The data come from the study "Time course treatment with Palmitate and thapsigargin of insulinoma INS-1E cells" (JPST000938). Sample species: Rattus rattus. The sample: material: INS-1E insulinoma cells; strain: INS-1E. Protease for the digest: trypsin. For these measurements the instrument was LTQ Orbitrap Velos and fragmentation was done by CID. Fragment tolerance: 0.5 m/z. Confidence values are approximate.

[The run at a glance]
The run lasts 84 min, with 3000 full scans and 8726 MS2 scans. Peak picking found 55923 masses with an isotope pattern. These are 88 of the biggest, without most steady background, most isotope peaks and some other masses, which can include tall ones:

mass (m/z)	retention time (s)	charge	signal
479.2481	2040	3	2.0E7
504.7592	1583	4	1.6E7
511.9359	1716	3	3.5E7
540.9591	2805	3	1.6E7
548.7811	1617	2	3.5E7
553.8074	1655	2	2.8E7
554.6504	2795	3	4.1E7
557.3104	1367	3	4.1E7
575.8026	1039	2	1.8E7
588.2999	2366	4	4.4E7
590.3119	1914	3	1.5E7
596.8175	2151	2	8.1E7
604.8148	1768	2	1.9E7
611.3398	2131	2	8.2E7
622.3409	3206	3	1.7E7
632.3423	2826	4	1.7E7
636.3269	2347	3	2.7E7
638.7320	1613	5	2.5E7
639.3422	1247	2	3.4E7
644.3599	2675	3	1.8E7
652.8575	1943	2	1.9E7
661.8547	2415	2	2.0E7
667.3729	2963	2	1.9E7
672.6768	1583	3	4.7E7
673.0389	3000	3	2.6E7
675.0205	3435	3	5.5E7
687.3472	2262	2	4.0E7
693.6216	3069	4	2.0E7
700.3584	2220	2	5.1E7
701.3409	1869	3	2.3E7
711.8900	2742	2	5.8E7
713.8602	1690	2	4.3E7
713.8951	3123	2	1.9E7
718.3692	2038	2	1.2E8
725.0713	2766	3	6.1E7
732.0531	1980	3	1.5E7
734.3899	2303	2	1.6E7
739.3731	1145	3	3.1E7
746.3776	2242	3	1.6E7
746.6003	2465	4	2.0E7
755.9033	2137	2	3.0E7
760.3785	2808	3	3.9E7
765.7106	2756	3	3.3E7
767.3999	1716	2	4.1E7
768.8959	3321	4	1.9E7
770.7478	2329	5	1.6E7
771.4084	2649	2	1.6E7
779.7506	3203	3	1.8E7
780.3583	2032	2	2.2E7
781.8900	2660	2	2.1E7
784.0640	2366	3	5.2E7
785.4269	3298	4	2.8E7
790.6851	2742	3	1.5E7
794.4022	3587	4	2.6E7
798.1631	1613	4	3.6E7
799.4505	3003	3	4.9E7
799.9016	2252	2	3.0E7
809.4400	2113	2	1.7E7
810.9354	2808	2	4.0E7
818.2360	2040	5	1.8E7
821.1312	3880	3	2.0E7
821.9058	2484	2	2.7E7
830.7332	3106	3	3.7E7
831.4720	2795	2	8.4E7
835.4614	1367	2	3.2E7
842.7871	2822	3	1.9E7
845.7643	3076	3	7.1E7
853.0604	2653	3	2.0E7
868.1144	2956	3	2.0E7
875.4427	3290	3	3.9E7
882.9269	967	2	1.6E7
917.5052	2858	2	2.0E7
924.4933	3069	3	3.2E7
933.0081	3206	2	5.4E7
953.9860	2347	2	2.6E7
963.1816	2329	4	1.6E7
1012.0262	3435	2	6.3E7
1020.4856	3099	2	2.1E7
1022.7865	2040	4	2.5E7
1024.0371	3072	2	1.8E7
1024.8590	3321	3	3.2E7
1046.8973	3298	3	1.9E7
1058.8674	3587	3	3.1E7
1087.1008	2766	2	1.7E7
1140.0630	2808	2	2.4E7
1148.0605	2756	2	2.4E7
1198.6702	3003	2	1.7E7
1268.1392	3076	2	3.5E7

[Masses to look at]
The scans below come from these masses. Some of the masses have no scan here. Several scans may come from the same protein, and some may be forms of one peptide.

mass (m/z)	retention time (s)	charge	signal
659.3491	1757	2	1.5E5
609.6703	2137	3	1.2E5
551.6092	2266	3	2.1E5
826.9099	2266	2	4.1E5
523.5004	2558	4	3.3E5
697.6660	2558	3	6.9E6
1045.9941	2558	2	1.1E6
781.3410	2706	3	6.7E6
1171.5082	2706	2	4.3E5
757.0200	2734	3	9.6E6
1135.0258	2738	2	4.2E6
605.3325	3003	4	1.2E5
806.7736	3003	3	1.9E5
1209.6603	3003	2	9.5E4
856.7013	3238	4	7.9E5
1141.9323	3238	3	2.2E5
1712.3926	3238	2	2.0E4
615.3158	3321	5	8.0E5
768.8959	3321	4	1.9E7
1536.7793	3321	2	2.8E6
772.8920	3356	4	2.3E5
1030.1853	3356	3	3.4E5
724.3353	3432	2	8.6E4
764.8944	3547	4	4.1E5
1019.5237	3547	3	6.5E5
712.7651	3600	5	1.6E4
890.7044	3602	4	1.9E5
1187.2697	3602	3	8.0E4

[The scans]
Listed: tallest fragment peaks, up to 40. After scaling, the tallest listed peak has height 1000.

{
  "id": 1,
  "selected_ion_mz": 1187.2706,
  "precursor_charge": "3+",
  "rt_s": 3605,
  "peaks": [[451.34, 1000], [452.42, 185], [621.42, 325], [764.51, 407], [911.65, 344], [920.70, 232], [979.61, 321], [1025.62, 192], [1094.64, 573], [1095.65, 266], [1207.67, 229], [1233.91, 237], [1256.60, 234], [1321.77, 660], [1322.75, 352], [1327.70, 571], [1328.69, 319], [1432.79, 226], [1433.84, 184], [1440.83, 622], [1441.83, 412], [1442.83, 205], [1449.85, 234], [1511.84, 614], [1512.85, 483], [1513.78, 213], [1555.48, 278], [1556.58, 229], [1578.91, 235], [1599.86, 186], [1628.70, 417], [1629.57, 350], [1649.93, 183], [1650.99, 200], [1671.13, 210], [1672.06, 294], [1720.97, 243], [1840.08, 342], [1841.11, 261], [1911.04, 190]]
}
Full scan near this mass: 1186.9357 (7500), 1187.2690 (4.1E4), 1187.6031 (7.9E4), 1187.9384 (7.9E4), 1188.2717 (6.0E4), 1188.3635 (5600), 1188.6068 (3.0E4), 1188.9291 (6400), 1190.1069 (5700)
Peak identities: y1 +K(itraq8) = 451.34, y3 +GL = 621.42, y6 +NDE = 979.61, y7 +D = 1094.64, y8 +L = 1207.67, y9 +N = 1321.77, y10 +Q = 1449.85, y11 +E = 1578.91, y12 +A = 1649.93, y13 +A = 1720.97, b4 = 764.51, b6 +FN = 1025.62, b8 +C(cam)A = 1256.60, b9 +A = 1327.70, b10 +L = 1440.83, b11 +A = 1511.84, b14 +SQI = 1840.08, b14++ = 920.70, b15 +A = 1911.04, b20++ = 1233.91, b26++ = 1555.48, y10-NH3 = 1432.79, b5 or b14-H2O++ = 911.65, y1 isotope = 452.42, y7 isotope = 1095.65, y9 isotope = 1322.75, b9 isotope = 1328.69, y10-NH3 isotope = 1433.84, b10 isotope = 1441.83, b11 isotope = 1512.85, y12 isotope = 1650.99, b14 isotope = 1841.11
Best hit: (itraq8)-SC(cam)VLFNC(cam)AALASQIAAEQNLDNDEGLK(itraq8)
Estimated confidence: 99%
Not ruled out: -
Protein: Programmed cell death 6-interacting protein (Pdcd6ip, Q9QZA2, Rattus norvegicus)

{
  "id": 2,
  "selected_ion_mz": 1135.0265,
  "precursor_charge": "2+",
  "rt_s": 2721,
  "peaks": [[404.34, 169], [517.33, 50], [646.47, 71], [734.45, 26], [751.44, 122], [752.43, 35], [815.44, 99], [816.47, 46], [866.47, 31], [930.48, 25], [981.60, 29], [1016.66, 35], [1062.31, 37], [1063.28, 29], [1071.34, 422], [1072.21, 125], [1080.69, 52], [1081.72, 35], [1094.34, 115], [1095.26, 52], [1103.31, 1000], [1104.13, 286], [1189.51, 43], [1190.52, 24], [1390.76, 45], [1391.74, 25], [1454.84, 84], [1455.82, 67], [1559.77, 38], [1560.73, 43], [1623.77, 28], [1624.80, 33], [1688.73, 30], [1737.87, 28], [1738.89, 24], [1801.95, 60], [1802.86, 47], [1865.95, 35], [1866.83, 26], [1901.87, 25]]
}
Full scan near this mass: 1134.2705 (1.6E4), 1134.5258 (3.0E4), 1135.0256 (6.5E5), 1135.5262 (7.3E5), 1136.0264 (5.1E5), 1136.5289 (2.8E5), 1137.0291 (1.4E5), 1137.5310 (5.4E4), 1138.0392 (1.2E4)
Peak identities: y6 = 815.44, y7 +D = 930.48, y9 +C(cam)V = 1189.51, y13 = 1623.77, y15 +LE = 1865.95, b1 +(itraq8)-V = 404.34, b2 +L = 517.33, b3 +E = 646.47, b6 +STM(ox) = 981.60, b7 +V = 1080.69, b10 +C(cam)VD = 1454.84, b7 isotope = 1081.72, y9 isotope = 1190.52, b10 isotope = 1455.82, y13 isotope = 1624.80, y15 isotope = 1866.83
Best hit: (itraq8)-VLESTM(ox)VC(cam)VDNSEYM(ox)R
Estimated confidence: 90%
Not ruled out: -
Protein: 26S proteasome non-ATPase regulatory subunit 4 (Psmd4, A6K2U1, Rattus norvegicus)

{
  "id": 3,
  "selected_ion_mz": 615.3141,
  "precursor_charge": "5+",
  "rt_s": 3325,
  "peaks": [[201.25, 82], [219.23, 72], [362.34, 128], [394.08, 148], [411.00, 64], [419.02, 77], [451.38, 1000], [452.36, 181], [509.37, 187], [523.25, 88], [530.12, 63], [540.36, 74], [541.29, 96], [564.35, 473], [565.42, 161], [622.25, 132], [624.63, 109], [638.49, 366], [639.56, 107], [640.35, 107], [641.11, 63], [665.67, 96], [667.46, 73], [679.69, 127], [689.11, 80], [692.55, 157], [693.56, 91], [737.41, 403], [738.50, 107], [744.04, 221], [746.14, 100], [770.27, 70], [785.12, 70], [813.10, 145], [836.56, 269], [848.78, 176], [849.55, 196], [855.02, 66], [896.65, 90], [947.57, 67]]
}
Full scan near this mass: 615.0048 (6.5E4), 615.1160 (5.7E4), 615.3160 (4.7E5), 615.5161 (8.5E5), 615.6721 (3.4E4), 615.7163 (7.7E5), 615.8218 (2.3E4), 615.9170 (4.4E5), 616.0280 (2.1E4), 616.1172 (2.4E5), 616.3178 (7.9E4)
Peak identities: y1 +K(itraq8) = 451.38, y2 +L = 564.35, y3 +Q = 692.55, y4++ +Q = 411.00, y6++ +C(cam)V = 540.36, y9++ +DEY = 744.04, b1 +(itraq8)-G = 362.34, b2 +F = 509.37, b3 +E = 638.49, b5 +VV = 836.56, b8++ +YM(ox)T = 624.63, b9++ +E = 689.11, b11-H2O++ = 785.12, b10++ or b4 = 737.41, y1 isotope = 452.36, y2 isotope = 565.42, b3 isotope = 639.56, y3 isotope = 693.56
Best hit: (itraq8)-GFEVVYM(ox)TEPIDEYC(cam)VQQLK(itraq8)
Estimated confidence: 99%
Not ruled out: -
Protein: Heat shock protein HSP 90-beta (Hsp90ab1, P34058, Rattus norvegicus)

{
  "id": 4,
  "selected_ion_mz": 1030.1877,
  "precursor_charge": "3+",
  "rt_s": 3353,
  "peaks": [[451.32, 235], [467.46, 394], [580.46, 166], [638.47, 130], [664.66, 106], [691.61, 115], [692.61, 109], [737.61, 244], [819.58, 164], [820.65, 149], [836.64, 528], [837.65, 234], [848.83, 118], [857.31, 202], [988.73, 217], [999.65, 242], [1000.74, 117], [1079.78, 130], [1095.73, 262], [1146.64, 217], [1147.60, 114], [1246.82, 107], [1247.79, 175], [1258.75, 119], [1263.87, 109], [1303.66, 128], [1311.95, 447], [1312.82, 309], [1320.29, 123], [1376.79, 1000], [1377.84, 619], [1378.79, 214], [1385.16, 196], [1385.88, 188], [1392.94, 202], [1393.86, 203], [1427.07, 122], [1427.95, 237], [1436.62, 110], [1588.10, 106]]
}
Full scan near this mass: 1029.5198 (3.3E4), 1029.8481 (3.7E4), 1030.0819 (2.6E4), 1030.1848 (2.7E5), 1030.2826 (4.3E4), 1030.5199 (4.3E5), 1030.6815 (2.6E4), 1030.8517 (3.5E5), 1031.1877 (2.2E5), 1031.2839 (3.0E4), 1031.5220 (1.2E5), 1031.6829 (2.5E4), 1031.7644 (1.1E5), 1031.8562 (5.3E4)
Against scan 3, the neutral mass is about 16.01 Da heavier. Shared peaks include that scan's b3, b5, y1 and y3.
Peak identities: y1 +K(itraq8) = 451.32, y3 +QL = 692.61, y4 +Q = 820.65, y6 +C(cam)V = 1079.78, b3 +(itraq8)-GFE = 638.47, b4 +V = 737.61, b5 +V = 836.64, b6 +Y = 999.65, b9 +M(diox)TE = 1392.94, b5 isotope = 837.65, b6 isotope = 1000.74, b9 isotope = 1393.86
Best hit: (itraq8)-GFEVVYM(diox)TEPIDEYC(cam)VQQLK(itraq8)
Estimated confidence: 85%
Not ruled out: -
Protein: Heat shock protein HSP 90-beta (Hsp90ab1, P34058, Rattus norvegicus)

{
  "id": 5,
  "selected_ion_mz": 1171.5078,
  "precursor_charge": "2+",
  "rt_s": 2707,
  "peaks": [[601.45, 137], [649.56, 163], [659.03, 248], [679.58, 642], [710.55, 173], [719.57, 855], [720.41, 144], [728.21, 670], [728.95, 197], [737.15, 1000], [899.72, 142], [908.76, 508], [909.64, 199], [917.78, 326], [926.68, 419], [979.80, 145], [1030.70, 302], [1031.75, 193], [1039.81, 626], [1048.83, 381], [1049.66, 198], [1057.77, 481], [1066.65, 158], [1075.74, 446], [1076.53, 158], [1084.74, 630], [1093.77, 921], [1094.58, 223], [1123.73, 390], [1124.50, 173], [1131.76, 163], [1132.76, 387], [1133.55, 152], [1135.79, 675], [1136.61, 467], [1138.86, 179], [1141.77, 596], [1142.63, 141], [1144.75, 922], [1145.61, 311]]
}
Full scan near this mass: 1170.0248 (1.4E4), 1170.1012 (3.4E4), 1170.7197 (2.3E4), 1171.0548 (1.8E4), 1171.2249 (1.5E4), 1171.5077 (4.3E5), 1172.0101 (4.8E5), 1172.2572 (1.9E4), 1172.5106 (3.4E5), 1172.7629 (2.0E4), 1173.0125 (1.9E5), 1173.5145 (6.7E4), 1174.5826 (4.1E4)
Peak identities: y12++ = 601.45, y13++ +R = 679.58, y17++ = 926.68, y19++ +FD = 1057.77, y14++ or b6-H2O = 737.15
Best hit: (ac)-ADFDTYDDRAYSSFGGGRGSR
Estimated confidence: 90%
Not ruled out: -
Protein: Eukaryotic translation initiation factor 4H (Eif4h, Q5XI72, Rattus norvegicus)

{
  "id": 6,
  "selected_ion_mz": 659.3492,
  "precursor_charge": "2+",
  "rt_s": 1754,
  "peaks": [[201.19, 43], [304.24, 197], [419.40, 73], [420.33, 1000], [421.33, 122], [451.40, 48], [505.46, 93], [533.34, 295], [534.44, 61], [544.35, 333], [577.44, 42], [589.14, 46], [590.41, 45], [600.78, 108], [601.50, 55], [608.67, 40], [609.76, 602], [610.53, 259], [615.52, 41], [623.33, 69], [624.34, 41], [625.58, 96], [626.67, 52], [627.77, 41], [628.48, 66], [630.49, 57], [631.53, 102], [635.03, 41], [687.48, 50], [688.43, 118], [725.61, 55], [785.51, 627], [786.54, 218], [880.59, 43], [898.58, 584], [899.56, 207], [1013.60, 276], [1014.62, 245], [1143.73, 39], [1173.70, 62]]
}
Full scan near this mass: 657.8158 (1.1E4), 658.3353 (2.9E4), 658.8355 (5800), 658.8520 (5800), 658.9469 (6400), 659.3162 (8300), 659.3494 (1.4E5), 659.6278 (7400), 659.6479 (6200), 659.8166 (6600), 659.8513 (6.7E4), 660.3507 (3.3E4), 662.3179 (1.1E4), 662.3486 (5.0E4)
Peak identities: y2 +ER = 304.24, y5 +PTE = 631.53, y6 +G = 688.43, y7 +P = 785.51, y8 +L = 898.58, b1 +(itraq8)-D = 420.33, b2 +L = 533.34, b3 +P = 630.49, b4 +G = 687.48, b8 = 1143.73, y8-H2O = 880.59, a2 = 505.46, b1 isotope = 421.33, y7 isotope = 786.54, y8 isotope = 899.56
Best hit: (itraq8)-DLPGPTEER
Estimated confidence: 99%
Not ruled out: -
Protein: Calcineurin-binding protein cabin-1 (Cabin1, O88480, Rattus norvegicus)

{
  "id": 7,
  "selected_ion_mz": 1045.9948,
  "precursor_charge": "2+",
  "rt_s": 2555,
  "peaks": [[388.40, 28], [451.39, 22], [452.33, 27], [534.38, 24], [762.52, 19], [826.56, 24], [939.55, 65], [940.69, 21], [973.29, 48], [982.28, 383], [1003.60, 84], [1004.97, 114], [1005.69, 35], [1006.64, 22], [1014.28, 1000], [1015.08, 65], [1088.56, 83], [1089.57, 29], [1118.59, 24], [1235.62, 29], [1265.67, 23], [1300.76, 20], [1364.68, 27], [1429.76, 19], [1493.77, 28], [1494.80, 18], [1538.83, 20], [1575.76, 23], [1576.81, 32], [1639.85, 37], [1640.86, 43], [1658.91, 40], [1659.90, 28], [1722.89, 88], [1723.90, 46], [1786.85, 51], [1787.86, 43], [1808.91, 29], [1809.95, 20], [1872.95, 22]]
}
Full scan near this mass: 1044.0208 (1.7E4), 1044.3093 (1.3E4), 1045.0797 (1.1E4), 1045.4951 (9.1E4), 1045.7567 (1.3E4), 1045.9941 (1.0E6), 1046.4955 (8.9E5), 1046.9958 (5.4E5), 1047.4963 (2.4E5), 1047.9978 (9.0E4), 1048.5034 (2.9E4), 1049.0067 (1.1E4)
Peak identities: y1 +K(itraq8) = 451.39, y5 = 1003.60, y6 +D = 1118.59, y7 +F = 1265.67, y10 +GSE = 1538.83, y11 +T = 1639.85, b1 +(itraq8)-M(ox) = 452.33, b5 = 826.56, b7 +FD = 1088.56, b8 +F = 1235.62, b9 +E = 1364.68, b10 +E = 1493.77, b11 +M(ox) = 1640.86, b7 isotope = 1089.57, b10 isotope = 1494.80
Best hit: (itraq8)-M(ox)TGSEFDFEEM(ox)K(itraq8)
Estimated confidence: 90%
Not ruled out: -
Protein: Rab GDP dissociation inhibitor beta (Gdi2, P50399, Rattus norvegicus)

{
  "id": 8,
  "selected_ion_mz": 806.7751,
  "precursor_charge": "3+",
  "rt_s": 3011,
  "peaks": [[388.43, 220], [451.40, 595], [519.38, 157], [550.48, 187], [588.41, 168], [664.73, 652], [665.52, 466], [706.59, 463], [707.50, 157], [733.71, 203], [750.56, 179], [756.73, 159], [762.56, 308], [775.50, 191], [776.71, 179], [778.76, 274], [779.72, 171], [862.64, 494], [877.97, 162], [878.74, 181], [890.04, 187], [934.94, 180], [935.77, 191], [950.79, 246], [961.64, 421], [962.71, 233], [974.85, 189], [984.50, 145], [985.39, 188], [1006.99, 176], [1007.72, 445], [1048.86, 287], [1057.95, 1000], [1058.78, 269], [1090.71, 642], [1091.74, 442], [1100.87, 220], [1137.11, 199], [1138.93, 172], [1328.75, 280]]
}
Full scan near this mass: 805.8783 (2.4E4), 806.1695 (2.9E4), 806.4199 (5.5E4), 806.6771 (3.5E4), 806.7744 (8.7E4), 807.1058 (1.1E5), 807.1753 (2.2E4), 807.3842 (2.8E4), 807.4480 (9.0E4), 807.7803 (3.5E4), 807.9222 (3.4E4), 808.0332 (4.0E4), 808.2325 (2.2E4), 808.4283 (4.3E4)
Peak identities: y1 +K(itraq8) = 451.40, y2 +V = 550.48, y6 = 1007.72, y9 +PSD(na) = 1328.75, y14++ = 950.79, y15++ +I = 1006.99, b2 +(itraq8)-TI = 519.38, b4 +TL = 733.71, b5 +E = 862.64, b6 +V = 961.64, b7 +E = 1090.71, b10++ +PSD(na) = 706.59, b13++ +TIE = 877.97, b14++ +N = 934.94, b15++ +V = 984.50, y4-H2O = 775.50, y9++ or y3 = 664.73, b6 isotope = 962.71, b7 isotope = 1091.74
Best hit: (itraq8)-TITLEVEPSDTIENVK(itraq8) + a sodium ion in place of a proton (+21.982 Da) (site open)
Estimated confidence: 90%
Not ruled out: -
Protein: Ubiquitin-ribosomal protein eS31 fusion protein (Rps27a, P62982, Rattus norvegicus) (or a close relative)

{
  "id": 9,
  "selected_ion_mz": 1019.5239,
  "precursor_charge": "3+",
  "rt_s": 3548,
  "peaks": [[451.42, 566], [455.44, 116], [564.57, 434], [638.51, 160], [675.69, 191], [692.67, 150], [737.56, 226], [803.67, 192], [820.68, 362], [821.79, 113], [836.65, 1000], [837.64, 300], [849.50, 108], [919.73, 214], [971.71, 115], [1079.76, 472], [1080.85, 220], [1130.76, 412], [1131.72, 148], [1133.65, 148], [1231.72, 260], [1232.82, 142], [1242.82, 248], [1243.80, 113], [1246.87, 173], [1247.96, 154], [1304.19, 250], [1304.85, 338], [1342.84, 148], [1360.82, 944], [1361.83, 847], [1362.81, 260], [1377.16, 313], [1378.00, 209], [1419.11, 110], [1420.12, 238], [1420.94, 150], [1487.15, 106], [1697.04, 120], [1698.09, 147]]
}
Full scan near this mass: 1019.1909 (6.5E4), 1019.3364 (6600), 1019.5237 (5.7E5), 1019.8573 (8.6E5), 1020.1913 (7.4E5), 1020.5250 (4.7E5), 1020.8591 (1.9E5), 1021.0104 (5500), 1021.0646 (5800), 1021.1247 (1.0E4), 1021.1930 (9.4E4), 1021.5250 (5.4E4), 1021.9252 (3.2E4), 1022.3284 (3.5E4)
Against scan 3, this peptide measures about 15.98 Da lighter. The peaks in common include scan 3's b3, b5, y1, y2 and y3.
Peak identities: y1 +K(itraq8) = 451.42, y2 +L = 564.57, y3 +Q = 692.67, y4 +Q = 820.68, y5 +V = 919.73, y6 +C(cam) = 1079.76, y7 +Y = 1242.82, y11 = 1697.04, b3 +(itraq8)-GFE = 638.51, b4 +V = 737.56, b5 +V = 836.65, b7 +YM = 1130.76, b8 +T = 1231.72, b9 +E = 1360.82, y4-NH3 = 803.67, b9-H2O = 1342.84, a6 = 971.71, y4 isotope = 821.79, b5 isotope = 837.64, y6 isotope = 1080.85, b7 isotope = 1131.72, b8 isotope = 1232.82, y7 isotope = 1243.80, b9 isotope = 1361.83, y11 isotope = 1698.09
Best hit: (itraq8)-GFEVVYMTEPIDEYC(cam)VQQLK(itraq8)
Estimated confidence: 99%
Not ruled out: -
Protein: Heat shock protein HSP 90-beta (Hsp90ab1, P34058, Rattus norvegicus)

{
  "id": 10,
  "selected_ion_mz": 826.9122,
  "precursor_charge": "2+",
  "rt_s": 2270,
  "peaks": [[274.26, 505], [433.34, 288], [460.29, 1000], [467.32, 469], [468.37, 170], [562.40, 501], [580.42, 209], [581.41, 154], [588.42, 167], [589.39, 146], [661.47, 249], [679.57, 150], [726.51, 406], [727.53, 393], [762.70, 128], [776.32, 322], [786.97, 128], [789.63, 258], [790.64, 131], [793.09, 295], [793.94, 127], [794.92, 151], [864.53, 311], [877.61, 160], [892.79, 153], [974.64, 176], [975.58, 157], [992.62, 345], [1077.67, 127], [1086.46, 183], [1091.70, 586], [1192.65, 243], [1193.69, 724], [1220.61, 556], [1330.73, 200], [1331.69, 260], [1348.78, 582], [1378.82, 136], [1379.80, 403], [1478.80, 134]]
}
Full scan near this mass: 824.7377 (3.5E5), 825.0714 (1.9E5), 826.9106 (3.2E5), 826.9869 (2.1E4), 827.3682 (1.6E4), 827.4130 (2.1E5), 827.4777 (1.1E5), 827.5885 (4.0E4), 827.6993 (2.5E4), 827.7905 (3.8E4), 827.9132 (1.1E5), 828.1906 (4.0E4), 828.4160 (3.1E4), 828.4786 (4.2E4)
Peak identities: y2 +VR = 274.26, y4 +GE = 460.29, y7 +AW(diox)D = 864.53, y8 +Q = 992.62, y9 +V = 1091.70, y10 +E = 1220.61, b1 +(itraq8)-Q = 433.34, b2 +E = 562.40, b3 +V = 661.47, b4 +Q = 789.63, b7 +AW(diox)D = 1193.69, b9 +GE = 1379.80, b10 +V = 1478.80, b4 isotope = 790.64
Best hit: (itraq8)-QEVQAW(diox)DGEVR
Estimated confidence: 85%
Not ruled out: -
Protein: Ubiquitin carboxyl-terminal hydrolase (Usp5, A6ILL7, Rattus norvegicus)

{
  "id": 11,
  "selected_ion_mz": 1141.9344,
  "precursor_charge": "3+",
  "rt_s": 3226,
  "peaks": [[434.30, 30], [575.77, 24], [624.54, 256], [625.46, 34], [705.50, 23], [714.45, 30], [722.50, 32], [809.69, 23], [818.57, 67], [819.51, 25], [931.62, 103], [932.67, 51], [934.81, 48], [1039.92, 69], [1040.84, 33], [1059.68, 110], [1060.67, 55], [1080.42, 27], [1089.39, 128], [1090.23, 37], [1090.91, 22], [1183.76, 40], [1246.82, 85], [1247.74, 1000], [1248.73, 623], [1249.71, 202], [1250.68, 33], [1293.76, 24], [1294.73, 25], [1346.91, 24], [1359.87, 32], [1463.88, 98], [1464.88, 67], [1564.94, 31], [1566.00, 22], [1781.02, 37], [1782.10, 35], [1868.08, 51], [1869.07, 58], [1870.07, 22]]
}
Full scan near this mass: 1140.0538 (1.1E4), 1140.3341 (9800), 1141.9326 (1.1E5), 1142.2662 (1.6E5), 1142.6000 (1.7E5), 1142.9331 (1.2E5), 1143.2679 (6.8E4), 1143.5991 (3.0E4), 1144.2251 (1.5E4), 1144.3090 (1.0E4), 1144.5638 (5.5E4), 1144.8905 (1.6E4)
Peak identities: y4 = 722.50, y5 +S = 809.69, y9 = 1247.74, y9++ = 624.54, y10 +V = 1346.91, b1 +(itraq8)-E = 434.30, b5 = 818.57, b6 +L = 931.62, b7 +Q = 1059.68, b9 +SM(ox) = 1293.76, b11 +GL = 1463.88, b12 +T = 1564.94, b14 +TD = 1781.02, b15 +S = 1868.08, b15++ = 934.81, b18++ +PIV = 1089.39, y22-H2O++ = 1294.73, b5 isotope = 819.51, b6 isotope = 932.67, b7 isotope = 1060.67, y9 isotope = 1248.73, b11 isotope = 1464.88, b12 isotope = 1566.00, b14 isotope = 1782.10, b15 isotope = 1869.07
Best hit: (itraq8)-EAEALLQSM(ox)GLTTDSPIVPPPM(ox)SPSSK(itraq8)
Estimated confidence: 99%
Not ruled out: -
Protein: Isoform 2B of Cytoplasmic dynein 1 intermediate chain 2 (Dync1i2, Q62871-2, Rattus norvegicus) (or a close relative)

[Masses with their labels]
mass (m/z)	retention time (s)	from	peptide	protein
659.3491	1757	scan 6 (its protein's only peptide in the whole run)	(itraq8)-DLPGPTEER	Cabin1 (rests on one peptide)
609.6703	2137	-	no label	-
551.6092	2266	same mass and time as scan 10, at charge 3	(itraq8)-QEVQAW(diox)DGEVR	Usp5
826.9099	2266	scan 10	(itraq8)-QEVQAW(diox)DGEVR	Usp5
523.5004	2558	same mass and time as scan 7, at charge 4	(itraq8)-M(ox)TGSEFDFEEM(ox)K(itraq8)	Gdi2
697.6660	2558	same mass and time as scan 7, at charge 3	(itraq8)-M(ox)TGSEFDFEEM(ox)K(itraq8)	Gdi2
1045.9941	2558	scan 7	(itraq8)-M(ox)TGSEFDFEEM(ox)K(itraq8)	Gdi2
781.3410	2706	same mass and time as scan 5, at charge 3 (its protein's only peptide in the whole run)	(ac)-ADFDTYDDRAYSSFGGGRGSR	Eif4h (rests on one peptide)
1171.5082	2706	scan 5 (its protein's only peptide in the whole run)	(ac)-ADFDTYDDRAYSSFGGGRGSR	Eif4h (rests on one peptide)
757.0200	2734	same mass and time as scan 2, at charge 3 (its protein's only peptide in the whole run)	(itraq8)-VLESTM(ox)VC(cam)VDNSEYM(ox)R	Psmd4 (rests on one peptide)
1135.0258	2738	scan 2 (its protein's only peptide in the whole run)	(itraq8)-VLESTM(ox)VC(cam)VDNSEYM(ox)R	Psmd4 (rests on one peptide)
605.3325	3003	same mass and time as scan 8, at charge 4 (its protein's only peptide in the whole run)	(itraq8)-TITLEVEPSDTIENVK(itraq8) with a sodium ion in place of a proton (+21.982 Da); the site is not settled	Rps27a (or a close relative) (rests on one peptide)
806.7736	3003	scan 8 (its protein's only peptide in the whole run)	(itraq8)-TITLEVEPSDTIENVK(itraq8) plus a sodium ion in place of a proton (+21.982 Da), site not determined	Rps27a (or a close relative) (rests on one peptide)
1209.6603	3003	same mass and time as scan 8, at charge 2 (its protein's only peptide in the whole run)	(itraq8)-TITLEVEPSDTIENVK(itraq8), carrying a sodium ion in place of a proton (+21.982 Da) at an undetermined site	Rps27a (or a close relative) (rests on one peptide)
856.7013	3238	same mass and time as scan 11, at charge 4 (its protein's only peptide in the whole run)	(itraq8)-EAEALLQSM(ox)GLTTDSPIVPPPM(ox)SPSSK(itraq8)	Dync1i2 (or a close relative) (rests on one peptide)
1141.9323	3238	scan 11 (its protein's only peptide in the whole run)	(itraq8)-EAEALLQSM(ox)GLTTDSPIVPPPM(ox)SPSSK(itraq8)	Dync1i2 (or a close relative) (rests on one peptide)
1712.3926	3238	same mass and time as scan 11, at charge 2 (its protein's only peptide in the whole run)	(itraq8)-EAEALLQSM(ox)GLTTDSPIVPPPM(ox)SPSSK(itraq8)	Dync1i2 (or a close relative) (rests on one peptide)
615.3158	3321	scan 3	(itraq8)-GFEVVYM(ox)TEPIDEYC(cam)VQQLK(itraq8)	Hsp90ab1
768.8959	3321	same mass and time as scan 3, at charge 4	(itraq8)-GFEVVYM(ox)TEPIDEYC(cam)VQQLK(itraq8)	Hsp90ab1
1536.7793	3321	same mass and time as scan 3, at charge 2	(itraq8)-GFEVVYM(ox)TEPIDEYC(cam)VQQLK(itraq8)	Hsp90ab1
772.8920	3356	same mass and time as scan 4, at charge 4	(itraq8)-GFEVVYM(diox)TEPIDEYC(cam)VQQLK(itraq8)	Hsp90ab1
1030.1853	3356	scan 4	(itraq8)-GFEVVYM(diox)TEPIDEYC(cam)VQQLK(itraq8)	Hsp90ab1
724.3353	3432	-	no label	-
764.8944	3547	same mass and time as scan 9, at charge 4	(itraq8)-GFEVVYMTEPIDEYC(cam)VQQLK(itraq8)	Hsp90ab1
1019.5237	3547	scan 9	(itraq8)-GFEVVYMTEPIDEYC(cam)VQQLK(itraq8)	Hsp90ab1
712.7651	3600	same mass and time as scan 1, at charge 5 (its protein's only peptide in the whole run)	(itraq8)-SC(cam)VLFNC(cam)AALASQIAAEQNLDNDEGLK(itraq8)	Pdcd6ip (rests on one peptide)
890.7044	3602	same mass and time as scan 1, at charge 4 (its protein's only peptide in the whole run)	(itraq8)-SC(cam)VLFNC(cam)AALASQIAAEQNLDNDEGLK(itraq8)	Pdcd6ip (rests on one peptide)
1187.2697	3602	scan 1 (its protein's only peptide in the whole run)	(itraq8)-SC(cam)VLFNC(cam)AALASQIAAEQNLDNDEGLK(itraq8)	Pdcd6ip (rests on one peptide)